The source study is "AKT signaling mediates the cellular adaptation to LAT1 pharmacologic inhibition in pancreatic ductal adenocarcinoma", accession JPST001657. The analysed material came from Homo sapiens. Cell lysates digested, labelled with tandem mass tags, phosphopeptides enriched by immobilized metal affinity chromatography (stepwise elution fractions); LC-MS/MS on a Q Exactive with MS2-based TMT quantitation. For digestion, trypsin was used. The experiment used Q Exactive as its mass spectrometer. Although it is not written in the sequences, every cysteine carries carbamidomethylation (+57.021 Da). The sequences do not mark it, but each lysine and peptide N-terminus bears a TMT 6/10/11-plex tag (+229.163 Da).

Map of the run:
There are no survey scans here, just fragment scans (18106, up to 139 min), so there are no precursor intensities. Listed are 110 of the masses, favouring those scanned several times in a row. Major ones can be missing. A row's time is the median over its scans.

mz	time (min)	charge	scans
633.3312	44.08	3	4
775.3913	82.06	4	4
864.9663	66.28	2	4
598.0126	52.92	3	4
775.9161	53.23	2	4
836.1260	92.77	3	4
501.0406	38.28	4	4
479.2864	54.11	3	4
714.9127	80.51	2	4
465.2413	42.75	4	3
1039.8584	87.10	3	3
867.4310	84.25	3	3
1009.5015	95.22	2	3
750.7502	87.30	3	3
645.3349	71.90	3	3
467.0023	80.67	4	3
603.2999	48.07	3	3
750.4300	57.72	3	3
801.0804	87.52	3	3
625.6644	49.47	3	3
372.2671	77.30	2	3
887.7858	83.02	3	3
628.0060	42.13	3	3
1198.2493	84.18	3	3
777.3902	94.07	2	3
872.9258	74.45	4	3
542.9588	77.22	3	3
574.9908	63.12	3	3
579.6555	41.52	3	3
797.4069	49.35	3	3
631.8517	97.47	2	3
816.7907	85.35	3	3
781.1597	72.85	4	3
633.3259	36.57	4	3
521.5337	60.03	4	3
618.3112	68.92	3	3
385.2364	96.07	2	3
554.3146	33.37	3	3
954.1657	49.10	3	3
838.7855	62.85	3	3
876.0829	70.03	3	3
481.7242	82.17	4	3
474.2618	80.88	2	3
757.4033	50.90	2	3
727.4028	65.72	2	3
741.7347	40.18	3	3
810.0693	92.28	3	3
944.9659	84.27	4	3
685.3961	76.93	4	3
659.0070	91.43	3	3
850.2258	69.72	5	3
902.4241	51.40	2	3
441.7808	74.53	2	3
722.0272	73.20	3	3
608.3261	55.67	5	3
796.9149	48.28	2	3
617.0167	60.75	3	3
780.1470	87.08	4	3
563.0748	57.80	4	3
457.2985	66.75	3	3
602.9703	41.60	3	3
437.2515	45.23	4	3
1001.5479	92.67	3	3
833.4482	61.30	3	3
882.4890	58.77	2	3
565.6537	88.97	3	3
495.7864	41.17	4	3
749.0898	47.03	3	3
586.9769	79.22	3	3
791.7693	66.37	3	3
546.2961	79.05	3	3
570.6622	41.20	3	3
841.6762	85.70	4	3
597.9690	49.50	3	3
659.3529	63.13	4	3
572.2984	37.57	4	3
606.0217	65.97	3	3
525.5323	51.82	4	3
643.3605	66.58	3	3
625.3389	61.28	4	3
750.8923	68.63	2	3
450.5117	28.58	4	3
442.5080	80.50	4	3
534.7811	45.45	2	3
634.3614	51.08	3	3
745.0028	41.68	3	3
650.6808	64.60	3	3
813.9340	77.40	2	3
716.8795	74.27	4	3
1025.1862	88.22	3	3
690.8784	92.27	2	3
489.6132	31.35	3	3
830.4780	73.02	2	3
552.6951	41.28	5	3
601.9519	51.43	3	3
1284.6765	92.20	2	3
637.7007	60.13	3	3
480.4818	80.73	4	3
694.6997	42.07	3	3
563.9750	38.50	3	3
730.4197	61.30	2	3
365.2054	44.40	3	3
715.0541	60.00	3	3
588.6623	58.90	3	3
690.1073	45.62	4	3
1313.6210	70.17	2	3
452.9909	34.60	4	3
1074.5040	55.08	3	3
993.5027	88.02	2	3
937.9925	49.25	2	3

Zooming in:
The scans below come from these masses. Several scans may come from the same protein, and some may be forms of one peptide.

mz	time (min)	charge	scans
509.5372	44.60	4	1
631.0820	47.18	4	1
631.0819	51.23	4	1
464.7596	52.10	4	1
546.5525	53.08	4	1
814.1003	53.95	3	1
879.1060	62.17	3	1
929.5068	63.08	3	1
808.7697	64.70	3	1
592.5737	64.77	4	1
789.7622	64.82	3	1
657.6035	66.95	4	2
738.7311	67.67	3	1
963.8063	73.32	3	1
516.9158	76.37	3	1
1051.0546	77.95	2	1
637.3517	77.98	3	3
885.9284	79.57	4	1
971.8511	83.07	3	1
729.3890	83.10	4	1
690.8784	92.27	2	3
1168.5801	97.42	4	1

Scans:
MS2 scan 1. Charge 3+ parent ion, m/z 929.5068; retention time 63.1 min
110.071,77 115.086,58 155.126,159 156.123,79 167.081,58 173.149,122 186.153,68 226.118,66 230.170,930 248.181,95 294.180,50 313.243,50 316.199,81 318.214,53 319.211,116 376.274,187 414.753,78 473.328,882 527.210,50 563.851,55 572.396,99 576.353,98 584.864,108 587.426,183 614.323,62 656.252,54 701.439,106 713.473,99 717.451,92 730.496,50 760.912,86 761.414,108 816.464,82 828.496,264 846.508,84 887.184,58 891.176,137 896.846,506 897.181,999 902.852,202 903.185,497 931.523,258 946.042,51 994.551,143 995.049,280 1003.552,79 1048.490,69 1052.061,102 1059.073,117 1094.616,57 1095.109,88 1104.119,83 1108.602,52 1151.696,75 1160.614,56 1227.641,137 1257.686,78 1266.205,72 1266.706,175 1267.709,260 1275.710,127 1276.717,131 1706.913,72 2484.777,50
Annotated peaks: 376.274: y1, 473.328: y2, 572.396: y3, 701.439: y4, 816.464: y5, 1227.641: y9, 614.323: y9 2+, 760.912: y12 2+, 587.426: b1, 1266.706: b7, 713.473: b3-H3PO4, 828.496: b4-H3PO4, 414.753: b4-H3PO4 2+, 584.864: b7-H3PO4 2+, 994.551: b15-H3PO4 2+, 1059.073: b16-H3PO4 2+, 1108.602: b17-H3PO4 2+, 896.846: parent-H3PO4 3+, 294.180: int(PPV), 527.210: int(PQGED), 656.252: int(PQGEDE), 230.170: cleaved tag, 761.414: y12 2+ iso1, 897.181: parent-H3PO4 3+ iso1, 995.049: b15-H3PO4 2+ iso1, 1267.709: b7 iso1
Candidates:
1. KGS[Phospho]DALRPPVPQGEDEVPK (99%)
Source protein: EH domain-binding protein 1-like protein 1 (EHBP1L1, Q8N3D4)

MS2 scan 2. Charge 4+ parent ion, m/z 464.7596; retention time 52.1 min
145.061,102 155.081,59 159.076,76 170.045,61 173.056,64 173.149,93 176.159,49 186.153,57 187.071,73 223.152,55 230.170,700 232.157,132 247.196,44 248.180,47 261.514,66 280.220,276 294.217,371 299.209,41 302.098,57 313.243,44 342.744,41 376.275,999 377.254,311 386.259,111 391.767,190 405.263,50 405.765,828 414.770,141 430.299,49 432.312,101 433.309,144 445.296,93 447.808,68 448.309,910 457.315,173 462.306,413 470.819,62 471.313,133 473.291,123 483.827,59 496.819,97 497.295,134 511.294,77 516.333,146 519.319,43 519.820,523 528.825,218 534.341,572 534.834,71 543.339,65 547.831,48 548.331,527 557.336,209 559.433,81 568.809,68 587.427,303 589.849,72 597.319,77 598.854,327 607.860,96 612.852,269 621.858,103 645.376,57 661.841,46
Annotated peaks: 376.275: y1, 232.157: y2 2+, 534.341: y3, 587.427: b1, 294.217: b1 2+, 342.744: b2 2+, 511.294: b5 2+, 568.809: b6 2+, 597.319: b7 2+, 661.841: b8 2+, 445.296: y2-H2O, 223.152: y2-H2O 2+, 516.333: y3-H2O, 645.376: y4-H2O, 377.254: b3-H3PO4 2+, 405.765: b4-H3PO4 2+, 462.306: b5-H3PO4 2+, 519.820: b6-H3PO4 2+, 548.331: b7-H3PO4 2+, 612.852: b8-H3PO4 2+, 559.433: a1, 145.061: int(N[Deamidated]G-CO), 159.076: int(AS), 173.056: int(N[Deamidated]G), 187.071: int(GE), 302.098: int(N[Deamidated]GE), 230.170: cleaved tag
Candidates:
1. KPS[Phospho]GLN[Deamidated]GEASK (90%)
Source protein: CD44 antigen (CD44, P16070)

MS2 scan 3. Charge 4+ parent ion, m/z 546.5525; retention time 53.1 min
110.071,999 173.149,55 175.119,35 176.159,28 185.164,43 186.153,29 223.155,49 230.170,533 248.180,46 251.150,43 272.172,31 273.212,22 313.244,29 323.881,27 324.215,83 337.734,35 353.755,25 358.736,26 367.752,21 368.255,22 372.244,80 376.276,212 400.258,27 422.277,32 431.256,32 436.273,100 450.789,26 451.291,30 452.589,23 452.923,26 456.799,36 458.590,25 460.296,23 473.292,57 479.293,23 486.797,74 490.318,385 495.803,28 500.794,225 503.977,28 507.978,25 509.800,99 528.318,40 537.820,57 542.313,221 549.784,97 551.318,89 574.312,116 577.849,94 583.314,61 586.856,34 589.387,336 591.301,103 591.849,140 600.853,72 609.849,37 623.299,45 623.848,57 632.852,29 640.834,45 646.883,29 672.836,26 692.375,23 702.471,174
Annotated peaks: 376.276: y1, 490.318: y2, 589.387: y3, 702.471: y4, 337.734: b2 2+, 549.784: b5 2+, 623.299: b6 2+, 672.836: b7 2+, 473.292: y2-NH3, 372.244: b3-H3PO4 2+, 436.273: b4-H3PO4 2+, 500.794: b5-H3PO4 2+, 574.312: b6-H3PO4 2+, 623.848: b7-H3PO4 2+, 692.375: b8-H3PO4 2+, 223.155: int(HL-CO), 251.150: int(HL), 110.071: imm(H), 230.170: cleaved tag
Candidates:
1. SKS[Phospho]QEM[Oxidation]VHLVNK (75%)
2. S[Phospho]KSQEM[Oxidation]VHLVNK (25%)
The peaks do not settle the modification site.
Source protein: CD44 antigen (CD44, P16070)

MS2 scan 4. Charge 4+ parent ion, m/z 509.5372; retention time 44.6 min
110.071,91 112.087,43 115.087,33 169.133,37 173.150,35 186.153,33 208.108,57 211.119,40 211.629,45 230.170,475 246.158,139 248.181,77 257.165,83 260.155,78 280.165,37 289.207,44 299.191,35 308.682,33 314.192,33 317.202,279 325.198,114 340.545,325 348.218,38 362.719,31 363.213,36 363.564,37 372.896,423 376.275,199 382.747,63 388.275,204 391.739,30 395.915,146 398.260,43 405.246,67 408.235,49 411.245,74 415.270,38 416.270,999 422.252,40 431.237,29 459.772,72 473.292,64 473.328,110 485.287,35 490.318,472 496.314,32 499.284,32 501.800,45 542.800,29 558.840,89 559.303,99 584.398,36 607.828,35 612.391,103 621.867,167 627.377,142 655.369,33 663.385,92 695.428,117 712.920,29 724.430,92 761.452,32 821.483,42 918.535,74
Annotated peaks: 376.275: y1, 490.318: y2, 627.377: y3, 314.192: y3 2+, 724.430: y4, 362.719: y4 2+, 821.483: y5, 411.245: y5 2+, 918.535: y6, 459.772: y6 2+, 621.867: y9 2+, 317.202: b1, 416.270: b2, 612.391: b4, 559.303: b8 2+, 607.828: b9 2+, 473.292: y2-NH3, 663.385: y10-H3PO4 2+, 712.920: y11-H3PO4 2+, 761.452: y12-H3PO4 2+, 398.260: b2-H2O, 695.428: b5-H3PO4, 558.840: b9-H3PO4 2+, 289.207: a1, 388.275: a2, 584.398: a4, 325.198: int(PAR), 422.252: int(PARP), 110.071: imm(H), 112.087: imm(R-NH3), 230.170: cleaved tag
Candidates:
1. SVPVT[Phospho]PARPPPHNK (99%)
Source protein: Cell division cycle-associated protein 3 (CDCA3, Q99618)

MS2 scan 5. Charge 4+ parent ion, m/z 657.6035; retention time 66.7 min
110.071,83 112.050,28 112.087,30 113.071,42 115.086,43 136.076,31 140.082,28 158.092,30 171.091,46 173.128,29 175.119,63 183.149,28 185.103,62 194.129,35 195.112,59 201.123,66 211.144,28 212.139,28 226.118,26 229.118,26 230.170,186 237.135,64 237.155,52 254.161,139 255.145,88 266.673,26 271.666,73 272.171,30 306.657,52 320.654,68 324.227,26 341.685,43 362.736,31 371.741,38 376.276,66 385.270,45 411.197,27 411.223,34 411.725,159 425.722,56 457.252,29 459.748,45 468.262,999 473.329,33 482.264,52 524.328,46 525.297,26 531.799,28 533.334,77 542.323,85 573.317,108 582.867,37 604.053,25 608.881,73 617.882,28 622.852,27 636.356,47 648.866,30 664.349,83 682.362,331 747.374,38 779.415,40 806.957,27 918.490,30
Annotated peaks: 175.119: y1, 272.171: y2, 457.252: y4, 682.362: y6, 341.685: y6 2+, 468.262: y8 2+, 237.155: b2 2+, 320.654: b3 2+, 425.722: b5 2+, 482.264: b6 2+, 531.799: b7 2+, 158.092: y1-NH3, 254.161: y2-H2O, 255.145: y2-NH3, 411.223: y7-NH3 2+, 918.490: y8-NH3, 459.748: y8-NH3 2+, 542.323: b3-H3PO4, 271.666: b3-H3PO4 2+, 533.334: b8-H3PO4 2+, 573.317: b8-H2O 2+, 582.867: b9-H3PO4 2+, 622.852: b9-H2O 2+, 173.128: int(VT-CO), 183.149: int(PL-CO), 201.123: int(VT), 211.144: int(PL), 226.118: int(PQ), 229.118: int(VE), 324.227: int(PLL), 411.197: int(PQGQ), 664.349: int(PRPQGQ), 112.087: imm(R-NH3), 230.170: cleaved tag
Candidates:
1. SRS[Phospho]PLLVTVVESDPRPQGQPR (95%)
Source protein: Protein TASOR 2 (TASOR2, Q5VWN6)

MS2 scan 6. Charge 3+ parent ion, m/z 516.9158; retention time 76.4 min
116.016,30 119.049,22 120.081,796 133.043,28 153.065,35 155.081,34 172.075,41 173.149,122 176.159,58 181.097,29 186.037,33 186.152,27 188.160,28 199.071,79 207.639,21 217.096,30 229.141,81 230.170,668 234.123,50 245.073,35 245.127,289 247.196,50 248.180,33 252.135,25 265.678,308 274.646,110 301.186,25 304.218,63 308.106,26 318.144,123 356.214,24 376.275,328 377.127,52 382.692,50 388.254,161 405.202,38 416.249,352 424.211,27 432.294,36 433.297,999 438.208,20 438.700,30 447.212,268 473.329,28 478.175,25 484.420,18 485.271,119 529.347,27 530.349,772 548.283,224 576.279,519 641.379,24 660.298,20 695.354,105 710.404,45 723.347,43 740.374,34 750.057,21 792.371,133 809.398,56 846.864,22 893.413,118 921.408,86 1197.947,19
Annotated peaks: 376.275: y1, 433.297: y2, 530.349: y3, 265.678: y3 2+, 416.249: b1, 576.279: b2, 723.347: b3, 641.379: y4-H2O, 792.371: b4-H3PO4, 921.408: b5-H3PO4, 388.254: a1, 548.283: a2, 695.354: a3, 155.081: int(PG), 308.106: int(CF), 120.081: imm(F), 133.043: imm(C(cam)), 230.170: cleaved tag
Candidates:
1. WCFS[Phospho]EPGK (99%)
Source protein: Protein Shroom1 (SHROOM1, Q2M3G4)

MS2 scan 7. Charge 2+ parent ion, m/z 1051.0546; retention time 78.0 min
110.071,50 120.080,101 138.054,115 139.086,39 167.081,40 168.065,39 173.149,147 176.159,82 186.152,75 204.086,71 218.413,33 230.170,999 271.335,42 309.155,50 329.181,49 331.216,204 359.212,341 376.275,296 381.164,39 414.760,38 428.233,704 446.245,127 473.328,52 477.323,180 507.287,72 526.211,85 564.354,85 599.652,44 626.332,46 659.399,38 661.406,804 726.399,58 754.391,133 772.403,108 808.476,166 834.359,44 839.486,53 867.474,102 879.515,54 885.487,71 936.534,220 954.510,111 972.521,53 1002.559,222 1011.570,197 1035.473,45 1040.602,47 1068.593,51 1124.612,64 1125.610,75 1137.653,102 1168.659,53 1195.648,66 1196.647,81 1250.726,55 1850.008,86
Annotated peaks: 376.275: y1, 477.323: y2, 564.354: y3, 661.406: y4, 808.476: y5, 879.515: y6, 936.534: y7, 359.212: b1, 446.245: b2, 772.403: b5, 885.487: b6, 428.233: b2-H2O, 626.332: b4-H2O, 754.391: b5-H2O, 867.474: b6-H2O, 954.510: b7-H3PO4, 1124.612: b9-H3PO4, 1195.648: b10-H3PO4, 331.216: a1, 120.080: imm(F), 230.170: cleaved tag, 1125.610: b9-H3PO4 iso1, 1196.647: b10-H3PO4 iso1
Candidates:
1. ESPTQIS[Phospho]IGAFPSTK (90%)
2. ES[Phospho]PTQISIGAFPSTK (5%)
The peaks do not settle the modification site.
Source protein: Protein TASOR 2 (TASOR2, Q5VWN6)

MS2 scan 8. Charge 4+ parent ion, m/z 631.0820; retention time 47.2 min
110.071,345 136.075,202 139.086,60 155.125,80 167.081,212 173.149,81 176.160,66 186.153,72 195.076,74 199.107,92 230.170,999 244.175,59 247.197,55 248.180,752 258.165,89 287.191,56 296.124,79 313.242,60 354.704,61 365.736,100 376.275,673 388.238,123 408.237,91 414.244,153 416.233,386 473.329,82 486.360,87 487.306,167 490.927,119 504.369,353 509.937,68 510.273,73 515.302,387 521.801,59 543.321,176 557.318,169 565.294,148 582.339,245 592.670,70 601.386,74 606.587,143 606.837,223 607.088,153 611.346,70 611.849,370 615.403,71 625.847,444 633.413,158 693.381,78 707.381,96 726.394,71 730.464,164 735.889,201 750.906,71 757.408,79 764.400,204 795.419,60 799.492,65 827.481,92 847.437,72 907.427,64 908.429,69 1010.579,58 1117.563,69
Annotated peaks: 376.275: y1, 287.191: b1, 416.233: b2, 515.302: b3, 726.394: b6, 795.419: b7-H3PO4, 388.238: a2, 487.306: a3, 606.587: parent-H3PO4 4+, 110.071: imm(H), 136.075: imm(Y), 230.170: cleaved tag, 606.837: parent-H3PO4 4+ iso1, 607.088: parent-H3PO4 4+ iso2
Candidates:
1. GEVPGGS[Phospho]AHYGGPSPEKK (40%)
2. GEVPGGSAHY[Phospho]GGPSPEKK (30%)
3. GEVPGGSAHYGGPS[Phospho]PEKK (20%)
The peaks do not settle the modification site.
Source protein: ATP-dependent DNA helicase Q5 (RECQL5, O94762)

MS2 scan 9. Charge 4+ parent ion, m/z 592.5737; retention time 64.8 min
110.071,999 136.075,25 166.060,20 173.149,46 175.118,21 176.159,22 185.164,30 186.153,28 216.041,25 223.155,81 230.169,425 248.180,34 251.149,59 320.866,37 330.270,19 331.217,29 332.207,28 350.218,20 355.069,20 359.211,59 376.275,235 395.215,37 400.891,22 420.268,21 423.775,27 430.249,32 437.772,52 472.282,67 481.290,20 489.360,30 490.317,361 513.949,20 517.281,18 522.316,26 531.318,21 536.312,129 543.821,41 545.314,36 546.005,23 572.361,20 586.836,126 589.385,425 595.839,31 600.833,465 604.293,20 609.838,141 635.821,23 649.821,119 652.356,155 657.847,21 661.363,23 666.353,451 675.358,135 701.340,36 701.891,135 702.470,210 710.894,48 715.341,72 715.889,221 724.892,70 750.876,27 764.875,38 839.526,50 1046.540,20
Annotated peaks: 376.275: y1, 490.317: y2, 589.385: y3, 702.470: y4, 839.526: y5, 420.268: y5 2+, 359.211: b1, 430.249: b2, 517.281: b3, 437.772: b4 2+, 649.821: b7 2+, 715.341: b8 2+, 764.875: b9 2+, 572.361: y3-NH3, 472.282: b5-H3PO4 2+, 536.312: b6-H3PO4 2+, 600.833: b7-H3PO4 2+, 666.353: b8-H3PO4 2+, 715.889: b9-H3PO4 2+, 331.217: a1, 223.155: int(HL-CO), 251.149: int(HL), 350.218: int(VHL), 110.071: imm(H), 230.169: cleaved tag
Candidates:
1. EASKS[Phospho]QEMVHLVNK (99%)
Source protein: CD44 antigen (CD44, P16070)

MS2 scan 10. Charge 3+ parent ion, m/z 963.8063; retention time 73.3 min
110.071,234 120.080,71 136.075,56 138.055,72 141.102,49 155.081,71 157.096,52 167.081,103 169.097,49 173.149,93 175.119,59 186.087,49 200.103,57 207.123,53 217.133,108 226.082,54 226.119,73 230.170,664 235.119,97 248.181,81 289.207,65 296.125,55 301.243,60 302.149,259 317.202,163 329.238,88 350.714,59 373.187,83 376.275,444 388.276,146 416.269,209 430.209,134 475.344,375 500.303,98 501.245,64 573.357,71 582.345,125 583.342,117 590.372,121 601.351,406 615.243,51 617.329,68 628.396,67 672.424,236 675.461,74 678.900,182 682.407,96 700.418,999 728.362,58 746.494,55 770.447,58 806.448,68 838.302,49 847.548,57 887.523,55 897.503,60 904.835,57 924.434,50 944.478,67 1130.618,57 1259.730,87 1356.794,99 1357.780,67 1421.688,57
Annotated peaks: 376.275: y1, 475.344: y2, 590.372: y3, 806.448: y5, 329.238: b1, 500.303: b3, 601.351: b4, 700.418: b5, 583.342: b4-H2O, 682.407: b5-H2O, 301.243: a1, 573.357: a4, 672.424: a5, 186.087: int(GAG), 200.103: int(AGA), 302.149: int(PFG), 373.187: int(PFGA), 430.209: int(PFGAG), 501.245: int(PFGAGA), 120.080: imm(F), 230.170: cleaved tag
Candidates:
1. VGNTVPFGAGAAVGGGGGSS[Phospho]SSSEDVK (25%)
2. VGNTVPFGAGAAVGGGGGS[Phospho]SSSSEDVK (20%)
3. VGNTVPFGAGAAVGGGGGSSS[Phospho]SSEDVK (20%)
4. VGNTVPFGAGAAVGGGGGSSSS[Phospho]SEDVK (20%)
The peaks do not settle the modification site.
Source protein: Insulin receptor substrate 1 (IRS1, P35568)

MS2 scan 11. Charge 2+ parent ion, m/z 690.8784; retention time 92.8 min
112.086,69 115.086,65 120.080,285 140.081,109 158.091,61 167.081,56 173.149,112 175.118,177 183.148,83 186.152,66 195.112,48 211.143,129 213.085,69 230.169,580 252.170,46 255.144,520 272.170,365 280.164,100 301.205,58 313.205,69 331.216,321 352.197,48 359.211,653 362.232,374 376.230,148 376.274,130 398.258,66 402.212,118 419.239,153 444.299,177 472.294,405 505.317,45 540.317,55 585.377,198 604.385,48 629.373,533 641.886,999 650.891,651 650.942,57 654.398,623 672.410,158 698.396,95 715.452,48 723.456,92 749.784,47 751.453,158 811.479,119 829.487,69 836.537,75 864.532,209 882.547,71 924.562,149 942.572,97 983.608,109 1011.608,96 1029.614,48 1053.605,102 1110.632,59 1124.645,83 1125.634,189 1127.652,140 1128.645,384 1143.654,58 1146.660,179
Annotated peaks: 175.118: y1, 272.170: y2, 419.239: y3, 629.373: y5, 359.211: b1, 472.294: b2, 585.377: b3, 158.091: y1-NH3, 255.144: y2-NH3, 402.212: y3-NH3, 698.396: y6-H3PO4, 811.479: y7-H3PO4, 924.562: y8-H3PO4, 654.398: b4-H3PO4, 751.453: b5-H3PO4, 864.532: b6-H3PO4, 1011.608: b7-H3PO4, 331.216: a1, 444.299: a2, 641.886: parent-H3PO4 2+, 183.148: int(PL-CO), 211.143: int(PL), 112.086: imm(R-NH3), 120.080: imm(F), 230.169: cleaved tag
Candidates:
1. EILS[Phospho]PLFPR (99%)
Source protein: Protein TASOR 2 (TASOR2, Q5VWN6)

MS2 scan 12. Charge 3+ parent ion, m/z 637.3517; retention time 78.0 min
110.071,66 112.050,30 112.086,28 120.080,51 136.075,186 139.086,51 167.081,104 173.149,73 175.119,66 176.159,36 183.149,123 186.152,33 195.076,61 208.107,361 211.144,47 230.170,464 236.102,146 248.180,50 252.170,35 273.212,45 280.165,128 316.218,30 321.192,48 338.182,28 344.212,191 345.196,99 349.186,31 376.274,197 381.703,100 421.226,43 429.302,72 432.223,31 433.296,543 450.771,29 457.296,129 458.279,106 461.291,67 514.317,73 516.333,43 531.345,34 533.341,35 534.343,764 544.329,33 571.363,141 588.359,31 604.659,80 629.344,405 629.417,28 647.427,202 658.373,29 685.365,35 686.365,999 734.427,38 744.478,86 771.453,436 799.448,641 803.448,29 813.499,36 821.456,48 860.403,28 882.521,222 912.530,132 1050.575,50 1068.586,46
Annotated peaks: no assignments
Candidates: unassigned

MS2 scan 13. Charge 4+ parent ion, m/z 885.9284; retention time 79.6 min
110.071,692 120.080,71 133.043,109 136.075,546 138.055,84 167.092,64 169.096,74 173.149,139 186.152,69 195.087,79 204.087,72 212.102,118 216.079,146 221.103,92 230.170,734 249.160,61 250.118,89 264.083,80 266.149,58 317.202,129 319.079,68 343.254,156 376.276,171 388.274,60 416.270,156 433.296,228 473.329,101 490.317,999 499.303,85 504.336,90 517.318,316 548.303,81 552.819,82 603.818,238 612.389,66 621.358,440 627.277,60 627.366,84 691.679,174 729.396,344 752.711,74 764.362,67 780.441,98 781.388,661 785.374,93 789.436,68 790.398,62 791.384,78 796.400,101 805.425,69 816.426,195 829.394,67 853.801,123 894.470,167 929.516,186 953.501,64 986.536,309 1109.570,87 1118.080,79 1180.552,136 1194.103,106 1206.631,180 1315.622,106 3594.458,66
Annotated peaks: 376.276: y1, 433.296: y2, 490.317: y3, 621.358: y4, 781.388: y5, 894.470: y6, 317.202: b1, 416.270: b2, 517.318: b3, 729.396: b5, 816.426: b6, 929.516: b7, 986.536: b8, 785.374: b13 2+, 764.362: y5-NH3, 499.303: b3-H2O, 1206.631: b10-H3PO4, 603.818: b10-H3PO4 2+, 388.274: a2, 167.092: int(GH-CO), 169.096: int(PA), 195.087: int(GH), 266.149: int(PPA), 319.079: int(HT[Phospho]), 110.071: imm(H), 133.043: imm(C(cam)), 136.075: imm(Y), 230.170: cleaved tag
Candidates:
1. SVTPDSLGHT[Phospho]PPARGEEELSNYICMGGK (99%)
Source protein: Insulin receptor substrate 1 (IRS1, P35568)

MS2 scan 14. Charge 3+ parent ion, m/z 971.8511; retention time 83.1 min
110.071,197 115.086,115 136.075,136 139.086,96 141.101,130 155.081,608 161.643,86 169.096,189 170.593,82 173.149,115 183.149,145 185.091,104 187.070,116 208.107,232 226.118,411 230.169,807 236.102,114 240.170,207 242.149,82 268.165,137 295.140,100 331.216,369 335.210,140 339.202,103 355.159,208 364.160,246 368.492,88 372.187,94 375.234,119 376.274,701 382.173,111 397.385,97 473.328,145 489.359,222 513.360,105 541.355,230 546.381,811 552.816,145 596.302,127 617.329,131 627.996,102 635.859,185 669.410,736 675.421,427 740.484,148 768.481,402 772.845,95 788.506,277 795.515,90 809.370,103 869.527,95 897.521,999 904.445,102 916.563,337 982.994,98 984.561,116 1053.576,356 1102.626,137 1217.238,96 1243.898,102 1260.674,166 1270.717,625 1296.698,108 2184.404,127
Annotated peaks: 376.274: y1, 489.359: y2, 546.381: y3, 675.421: y4, 788.506: y5, 916.563: y6, 1102.626: y8, 1270.717: y10, 635.859: y10 2+, 331.216: b1, 541.355: b3, 669.410: b4, 768.481: b5, 897.521: b6, 984.561: b7, 1053.576: b8-H3PO4, 513.360: a3, 740.484: a5, 869.527: a6, 141.101: int(PA-CO), 155.081: int(PG), 169.096: int(PA), 187.070: int(GE), 226.118: int(PQ), 242.149: int(IQ), 268.165: int(PGL), 339.202: int(PIQ), 355.159: int(PAGE), 596.302: int(PAGEQL), 230.169: cleaved tag
Candidates:
1. TPIQVESS[Phospho]PQPGLPAGEQLEGLK (95%)
Source protein: Cell division cycle-associated protein 3 (CDCA3, Q99618)

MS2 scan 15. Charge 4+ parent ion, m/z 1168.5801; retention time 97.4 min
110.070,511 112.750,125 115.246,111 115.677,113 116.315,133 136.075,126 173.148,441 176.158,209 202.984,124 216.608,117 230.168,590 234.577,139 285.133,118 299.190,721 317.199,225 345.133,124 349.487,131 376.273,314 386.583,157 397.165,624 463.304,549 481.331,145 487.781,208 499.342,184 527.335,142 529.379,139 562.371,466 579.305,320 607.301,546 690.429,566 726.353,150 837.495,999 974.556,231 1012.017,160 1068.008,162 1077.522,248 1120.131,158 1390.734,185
Annotated peaks: 376.273: y1, 463.304: y2, 562.371: y3, 690.429: y4, 837.495: y5, 974.556: y6, 487.781: y6 2+, 1390.734: y10, 397.165: b1, 607.301: b3, 579.305: a3, 285.133: int(HF), 110.070: imm(H), 136.075: imm(Y), 230.168: cleaved tag
Candidates:
1. S[Phospho]PLPPEEEAKDEEEDQTLVNLDTYTSDLHFQVSK (55%)
2. SPLPPEEEAKDEEEDQT[Phospho]LVNLDTYTSDLHFQVSK (15%)
3. SPLPPEEEAKDEEEDQTLVNLDT[Phospho]YTSDLHFQVSK (10%)
The peaks do not settle the modification site.
Source protein: Heterogeneous nuclear ribonucleoprotein U-like protein 2 (HNRNPUL2, Q1KMD3), if the peptide is right

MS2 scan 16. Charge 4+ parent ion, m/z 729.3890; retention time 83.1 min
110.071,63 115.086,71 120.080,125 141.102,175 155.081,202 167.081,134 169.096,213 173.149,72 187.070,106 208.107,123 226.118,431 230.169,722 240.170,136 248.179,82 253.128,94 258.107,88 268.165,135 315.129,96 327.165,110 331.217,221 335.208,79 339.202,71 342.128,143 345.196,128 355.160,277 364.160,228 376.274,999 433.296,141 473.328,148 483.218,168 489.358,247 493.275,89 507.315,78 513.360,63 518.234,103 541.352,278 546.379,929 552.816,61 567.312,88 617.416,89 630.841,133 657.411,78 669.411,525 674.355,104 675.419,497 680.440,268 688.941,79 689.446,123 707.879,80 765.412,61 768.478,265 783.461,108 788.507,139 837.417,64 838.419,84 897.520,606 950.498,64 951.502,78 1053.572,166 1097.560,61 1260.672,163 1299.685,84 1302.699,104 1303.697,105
Annotated peaks: 376.274: y1, 489.358: y2, 546.379: y3, 675.419: y4, 788.507: y5, 331.217: b1, 541.352: b3, 669.411: b4, 768.478: b5, 897.520: b6, 657.411: y4-H2O, 1053.572: b8-H3PO4, 513.360: a3, 141.102: int(PA-CO), 155.081: int(PG), 169.096: int(PA), 187.070: int(GE), 226.118: int(PQ), 258.107: int(EQ), 268.165: int(PGL), 315.129: int(GEQ), 339.202: int(PIQ), 355.160: int(PAGE), 483.218: int(PAGEQ), 493.275: int(PQPGL), 567.312: int(PIQVE), 230.169: cleaved tag
Candidates:
1. TPIQVESS[Phospho]PQPGLPAGEQLEGLK via the M+1 peak (80%)
2. TPIQVES[Phospho]SPQPGLPAGEQLEGLK via the M+1 peak (15%)
The peaks do not settle the modification site.
Source protein: Cell division cycle-associated protein 3 (CDCA3, Q99618)

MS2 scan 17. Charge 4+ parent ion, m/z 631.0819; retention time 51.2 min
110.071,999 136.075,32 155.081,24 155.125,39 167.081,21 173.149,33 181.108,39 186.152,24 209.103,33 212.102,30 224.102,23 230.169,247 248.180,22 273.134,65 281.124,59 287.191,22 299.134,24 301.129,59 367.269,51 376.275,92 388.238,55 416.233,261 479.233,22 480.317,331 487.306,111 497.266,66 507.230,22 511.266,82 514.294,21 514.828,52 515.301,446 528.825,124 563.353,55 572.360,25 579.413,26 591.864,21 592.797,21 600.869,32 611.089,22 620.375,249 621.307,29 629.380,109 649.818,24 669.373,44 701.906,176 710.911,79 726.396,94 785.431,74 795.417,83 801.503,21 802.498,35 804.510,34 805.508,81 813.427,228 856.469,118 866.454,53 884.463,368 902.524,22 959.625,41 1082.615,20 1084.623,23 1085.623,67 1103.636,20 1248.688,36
Annotated peaks: 376.275: y1, 367.269: y2 2+, 959.625: y4, 480.317: y4 2+, 287.191: b1, 416.233: b2, 515.301: b3, 669.373: b5, 726.396: b6, 813.427: b7, 884.463: b8, 511.266: b9 2+, 592.797: b10 2+, 621.307: b11 2+, 649.818: b12 2+, 514.828: y5-H3PO4 2+, 563.353: y6-H3PO4 2+, 591.864: y7-H3PO4 2+, 620.375: y8-H3PO4 2+, 701.906: y9-H3PO4 2+, 795.417: b7-H2O, 866.454: b8-H2O, 388.238: a2, 487.306: a3, 785.431: a7, 856.469: a8, 155.081: int(PG), 181.108: int(AH-CO), 209.103: int(AH), 212.102: int(PGG), 273.134: int(HY-CO), 299.134: int(PGGS), 301.129: int(HY), 507.230: int(PGGSAH), 110.071: imm(H), 136.075: imm(Y), 230.169: cleaved tag
Candidates:
1. GEVPGGSAHYGGPS[Phospho]PEKK (99%)
Source protein: ATP-dependent DNA helicase Q5 (RECQL5, O94762)

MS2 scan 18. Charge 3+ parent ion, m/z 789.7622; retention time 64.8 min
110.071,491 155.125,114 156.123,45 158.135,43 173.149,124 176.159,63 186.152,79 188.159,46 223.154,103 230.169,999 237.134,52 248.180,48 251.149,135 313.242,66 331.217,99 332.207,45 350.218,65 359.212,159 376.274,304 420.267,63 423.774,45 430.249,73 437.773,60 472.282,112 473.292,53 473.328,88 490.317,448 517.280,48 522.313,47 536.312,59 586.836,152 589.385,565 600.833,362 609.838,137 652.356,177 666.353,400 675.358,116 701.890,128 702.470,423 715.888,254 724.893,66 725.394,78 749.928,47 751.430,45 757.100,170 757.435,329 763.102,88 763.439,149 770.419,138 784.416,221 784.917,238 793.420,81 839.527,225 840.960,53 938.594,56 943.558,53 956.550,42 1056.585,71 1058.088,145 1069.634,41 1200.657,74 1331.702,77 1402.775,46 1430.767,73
Same neutral mass as scan 9, in a different charge state and at about the same time. The peaks in common include that scan's b3, b4 2+, y1, y2, y3, y4, y5 and y5 2+.
Annotated peaks: 376.274: y1, 490.317: y2, 589.385: y3, 702.470: y4, 839.527: y5, 420.267: y5 2+, 938.594: y6, 1069.634: y7, 359.212: b1, 430.249: b2, 517.280: b3, 437.773: b4 2+, 473.292: y2-NH3, 943.558: b5-H3PO4, 472.282: b5-H3PO4 2+, 536.312: b6-H3PO4 2+, 1200.657: b7-H3PO4, 600.833: b7-H3PO4 2+, 1331.702: b8-H3PO4, 666.353: b8-H3PO4 2+, 1430.767: b9-H3PO4, 715.888: b9-H3PO4 2+, 784.416: b10-H3PO4 2+, 840.960: b11-H3PO4 2+, 331.217: a1, 757.100: parent-H3PO4 3+, 223.154: int(HL-CO), 237.134: int(VH), 251.149: int(HL), 350.218: int(VHL), 110.071: imm(H), 230.169: cleaved tag, 757.435: parent-H3PO4 3+ iso1, 784.917: b10-H3PO4 2+ iso1
Candidates:
1. EASKS[Phospho]QEMVHLVNK (98%)
Source protein: CD44 antigen (CD44, P16070)

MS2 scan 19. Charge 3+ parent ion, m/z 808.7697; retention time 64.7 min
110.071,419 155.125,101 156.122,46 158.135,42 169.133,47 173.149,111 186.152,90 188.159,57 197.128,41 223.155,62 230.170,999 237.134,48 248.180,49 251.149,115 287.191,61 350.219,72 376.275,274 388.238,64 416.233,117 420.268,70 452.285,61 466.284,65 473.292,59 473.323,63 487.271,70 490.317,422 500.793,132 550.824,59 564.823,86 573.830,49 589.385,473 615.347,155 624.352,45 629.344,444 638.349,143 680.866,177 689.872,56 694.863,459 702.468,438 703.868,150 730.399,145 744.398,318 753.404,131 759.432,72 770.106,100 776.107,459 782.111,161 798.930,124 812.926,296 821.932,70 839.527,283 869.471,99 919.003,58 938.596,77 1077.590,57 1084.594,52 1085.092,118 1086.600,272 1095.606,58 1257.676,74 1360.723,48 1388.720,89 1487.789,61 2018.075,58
Compared with scan 9, this peptide measures about 57.02 Da heavier. Recurring here: that scan's y1, y2, y3, y4, y5 and y5 2+. Moved by the same mass, divided by the ion's charge: that scan's b1 to 416.233 (b2 here), b2 to 487.271 (b3 here), b4 2+ to 466.284 (b5 2+ here).
Annotated peaks: 376.275: y1, 490.317: y2, 589.385: y3, 702.468: y4, 839.527: y5, 420.268: y5 2+, 938.596: y6, 287.191: b1, 416.233: b2, 487.271: b3, 466.284: b5 2+, 473.292: y2-NH3, 500.793: b6-H3PO4 2+, 564.823: b7-H3PO4 2+, 1257.676: b8-H3PO4, 629.344: b8-H3PO4 2+, 1388.720: b9-H3PO4, 694.863: b9-H3PO4 2+, 1487.789: b10-H3PO4, 744.398: b10-H3PO4 2+, 812.926: b11-H3PO4 2+, 869.471: b12-H3PO4 2+, 919.003: b13-H3PO4 2+, 388.238: a2, 776.107: parent-H3PO4 3+, 223.155: int(HL-CO), 237.134: int(VH), 251.149: int(HL), 350.219: int(VHL), 110.071: imm(H), 230.170: cleaved tag
Candidates:
1. GEASKS[Phospho]QEMVHLVNK (90%)
2. GEAS[Phospho]KSQEMVHLVNK (5%)
The peaks do not settle the modification site.
Source protein: CD44 antigen (CD44, P16070)

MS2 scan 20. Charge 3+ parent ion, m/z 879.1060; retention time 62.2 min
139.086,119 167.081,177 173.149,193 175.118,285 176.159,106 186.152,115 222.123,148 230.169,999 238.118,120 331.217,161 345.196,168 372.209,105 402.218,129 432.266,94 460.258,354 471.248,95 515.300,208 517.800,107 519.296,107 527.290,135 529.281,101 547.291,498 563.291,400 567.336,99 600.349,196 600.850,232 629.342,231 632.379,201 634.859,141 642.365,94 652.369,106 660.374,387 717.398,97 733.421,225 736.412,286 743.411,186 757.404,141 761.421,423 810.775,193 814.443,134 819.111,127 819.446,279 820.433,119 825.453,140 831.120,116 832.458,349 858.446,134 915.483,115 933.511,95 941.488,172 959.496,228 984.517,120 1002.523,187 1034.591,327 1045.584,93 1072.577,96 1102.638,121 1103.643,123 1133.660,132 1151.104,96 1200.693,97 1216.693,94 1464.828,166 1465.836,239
Annotated peaks: 175.118: y1, 563.291: y5, 1034.591: y8, 517.800: y8 2+, 1133.660: y9, 567.336: y9 2+, 331.217: b1, 460.258: b2, 547.291: b3, 660.374: b4, 761.421: b5, 832.458: b6, 933.511: b7, 1216.693: y10-CH4SO, 529.281: b3-H2O, 642.365: b4-H2O, 743.411: b5-H2O, 814.443: b6-H2O, 1002.523: b8-H3PO4, 432.266: a2, 519.296: a3, 632.379: a4, 230.169: cleaved tag
Candidates:
1. TESITATS[Phospho]PASM[Oxidation]VGGKPGSFR (75%)
2. TESITATSPAS[Phospho]M[Oxidation]VGGKPGSFR (15%)
The peaks do not settle the modification site.
Source protein: Insulin receptor substrate 1 (IRS1, P35568)

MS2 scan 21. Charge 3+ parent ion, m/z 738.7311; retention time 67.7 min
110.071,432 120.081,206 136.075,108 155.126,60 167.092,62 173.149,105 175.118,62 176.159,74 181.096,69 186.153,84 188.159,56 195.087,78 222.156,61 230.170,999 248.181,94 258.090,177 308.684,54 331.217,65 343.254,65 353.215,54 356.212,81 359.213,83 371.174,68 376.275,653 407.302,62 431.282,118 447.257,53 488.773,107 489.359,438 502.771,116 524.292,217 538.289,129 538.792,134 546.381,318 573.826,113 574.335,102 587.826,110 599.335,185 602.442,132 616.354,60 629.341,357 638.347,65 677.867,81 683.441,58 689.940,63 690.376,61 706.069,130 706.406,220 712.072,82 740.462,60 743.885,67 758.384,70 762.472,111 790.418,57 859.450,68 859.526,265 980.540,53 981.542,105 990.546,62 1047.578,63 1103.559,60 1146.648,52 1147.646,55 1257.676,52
Annotated peaks: 376.275: y1, 489.359: y2, 602.442: y3, 762.472: y4, 859.526: y5, 359.213: b1, 616.354: b3, 308.684: b3 2+, 502.771: b6 2+, 538.289: b7 2+, 587.826: b8 2+, 599.335: b3-NH3, 859.450: b5-NH3, 1257.676: b9-H3PO4, 629.341: b9-H3PO4 2+, 677.867: b10-H3PO4 2+, 331.217: a1, 706.069: parent-H3PO4 3+, 371.174: int(PCI), 136.075: imm(Y), 230.170: cleaved tag, 538.792: b7 2+ iso1, 706.406: parent-H3PO4 3+ iso1
Candidates:
1. ETRPYQAVT[Phospho]PCILK (99%)
Source protein: Protein TASOR 2 (TASOR2, Q5VWN6)

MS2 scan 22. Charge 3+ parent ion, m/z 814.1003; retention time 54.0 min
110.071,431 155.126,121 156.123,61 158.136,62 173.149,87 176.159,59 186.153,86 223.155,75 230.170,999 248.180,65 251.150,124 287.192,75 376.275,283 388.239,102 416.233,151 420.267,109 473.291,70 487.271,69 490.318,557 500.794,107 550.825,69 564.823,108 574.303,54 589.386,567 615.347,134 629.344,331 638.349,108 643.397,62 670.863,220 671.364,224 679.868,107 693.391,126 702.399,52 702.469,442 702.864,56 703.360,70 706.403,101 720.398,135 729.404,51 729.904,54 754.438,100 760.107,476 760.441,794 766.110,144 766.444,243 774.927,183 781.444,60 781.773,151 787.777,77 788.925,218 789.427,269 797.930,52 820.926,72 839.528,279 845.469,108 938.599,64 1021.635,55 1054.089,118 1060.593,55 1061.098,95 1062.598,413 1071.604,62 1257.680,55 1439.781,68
Compared with scan 19, this peptide measures about 15.99 Da heavier. The peaks in common include that scan's b3, y1, y2, y3, y4, y5, y5 2+ and y6.
Annotated peaks: 376.275: y1, 490.318: y2, 589.386: y3, 702.469: y4, 839.528: y5, 420.267: y5 2+, 938.599: y6, 287.192: b1, 416.233: b2, 487.271: b3, 574.303: b4, 473.291: y2-NH3, 1021.635: y7-CH4SO, 500.794: b6-H3PO4 2+, 564.823: b7-H3PO4 2+, 1257.680: b8-H3PO4, 629.344: b8-H3PO4 2+, 702.864: b9-H3PO4 2+, 820.926: b11-H3PO4 2+, 388.239: a2, 781.444: parent-H3PO4 3+, 110.071: imm(H), 230.170: cleaved tag, 703.360: b9-H3PO4 2+ iso1, 781.773: parent-H3PO4 3+ iso1
Candidates:
1. GEASKS[Phospho]QEM[Oxidation]VHLVNK (90%)
2. GEAS[Phospho]KSQEM[Oxidation]VHLVNK (10%)
The peaks do not settle the modification site.
Source protein: CD44 antigen (CD44, P16070)

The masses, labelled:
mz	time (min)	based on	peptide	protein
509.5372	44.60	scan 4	SVPVT[Phospho]PARPPPHNK	CDCA3
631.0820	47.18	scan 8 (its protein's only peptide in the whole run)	GEVPGGS[Phospho]AHYGGPSPEKK (site uncertain)	RECQL5 (rests on one peptide)
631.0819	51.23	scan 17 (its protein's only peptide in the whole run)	GEVPGGSAHYGGPS[Phospho]PEKK	RECQL5 (rests on one peptide)
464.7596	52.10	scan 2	KPS[Phospho]GLN[Deamidated]GEASK	CD44
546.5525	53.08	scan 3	SKS[Phospho]QEM[Oxidation]VHLVNK (site uncertain)	CD44
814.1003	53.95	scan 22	GEASKS[Phospho]QEM[Oxidation]VHLVNK (site uncertain)	CD44
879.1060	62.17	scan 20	TESITATS[Phospho]PASM[Oxidation]VGGKPGSFR (site uncertain)	IRS1
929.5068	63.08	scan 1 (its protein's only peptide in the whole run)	KGS[Phospho]DALRPPVPQGEDEVPK	EHBP1L1 (rests on one peptide)
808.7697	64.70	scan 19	GEASKS[Phospho]QEMVHLVNK (site uncertain)	CD44
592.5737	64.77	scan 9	EASKS[Phospho]QEMVHLVNK	CD44
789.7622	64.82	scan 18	EASKS[Phospho]QEMVHLVNK	CD44
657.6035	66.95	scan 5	SRS[Phospho]PLLVTVVESDPRPQGQPR	TASOR2
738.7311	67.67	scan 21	ETRPYQAVT[Phospho]PCILK	TASOR2
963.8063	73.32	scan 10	VGNTVPFGAGAAVGGGGGSS[Phospho]SSSEDVK (site uncertain)	IRS1
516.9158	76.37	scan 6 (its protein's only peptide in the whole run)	WCFS[Phospho]EPGK	SHROOM1 (rests on one peptide)
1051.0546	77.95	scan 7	ESPTQIS[Phospho]IGAFPSTK (site uncertain)	TASOR2
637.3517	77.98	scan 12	unlabelled	-
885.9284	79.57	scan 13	SVTPDSLGHT[Phospho]PPARGEEELSNYICMGGK	IRS1
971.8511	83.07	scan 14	TPIQVESS[Phospho]PQPGLPAGEQLEGLK	CDCA3
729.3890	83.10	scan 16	TPIQVESS[Phospho]PQPGLPAGEQLEGLK via the M+1 peak (site uncertain)	CDCA3
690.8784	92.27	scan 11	EILS[Phospho]PLFPR	TASOR2
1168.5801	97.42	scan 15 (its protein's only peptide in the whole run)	S[Phospho]PLPPEEEAKDEEEDQTLVNLDTYTSDLHFQVSK (uncertain)	HNRNPUL2, if the peptide is right (rests on one peptide)

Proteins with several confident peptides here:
- Scans 2, 3, 9, 18, 19 and 22: 4 peptides of CD44 antigen (CD44, P16070). These scans cover residues 695-715 of its 742 residues.
- Scans 4, 14 and 16: 2 peptides of Cell division cycle-associated protein 3 (CDCA3, Q99618). These scans cover residues 6-19 and 37-59 of its 268 residues.
- Scans 5, 7, 11 and 21: 4 peptides of Protein TASOR 2 (TASOR2, Q5VWN6). These scans cover residues 672-680, 1413-1426, 2008-2022 and 2035-2055 of its 2430 residues.
- Scans 10, 13 and 20: 3 peptides of Insulin receptor substrate 1 (IRS1, P35568). These scans cover residues 305-325, 444-471 and 1113-1139 of its 1242 residues.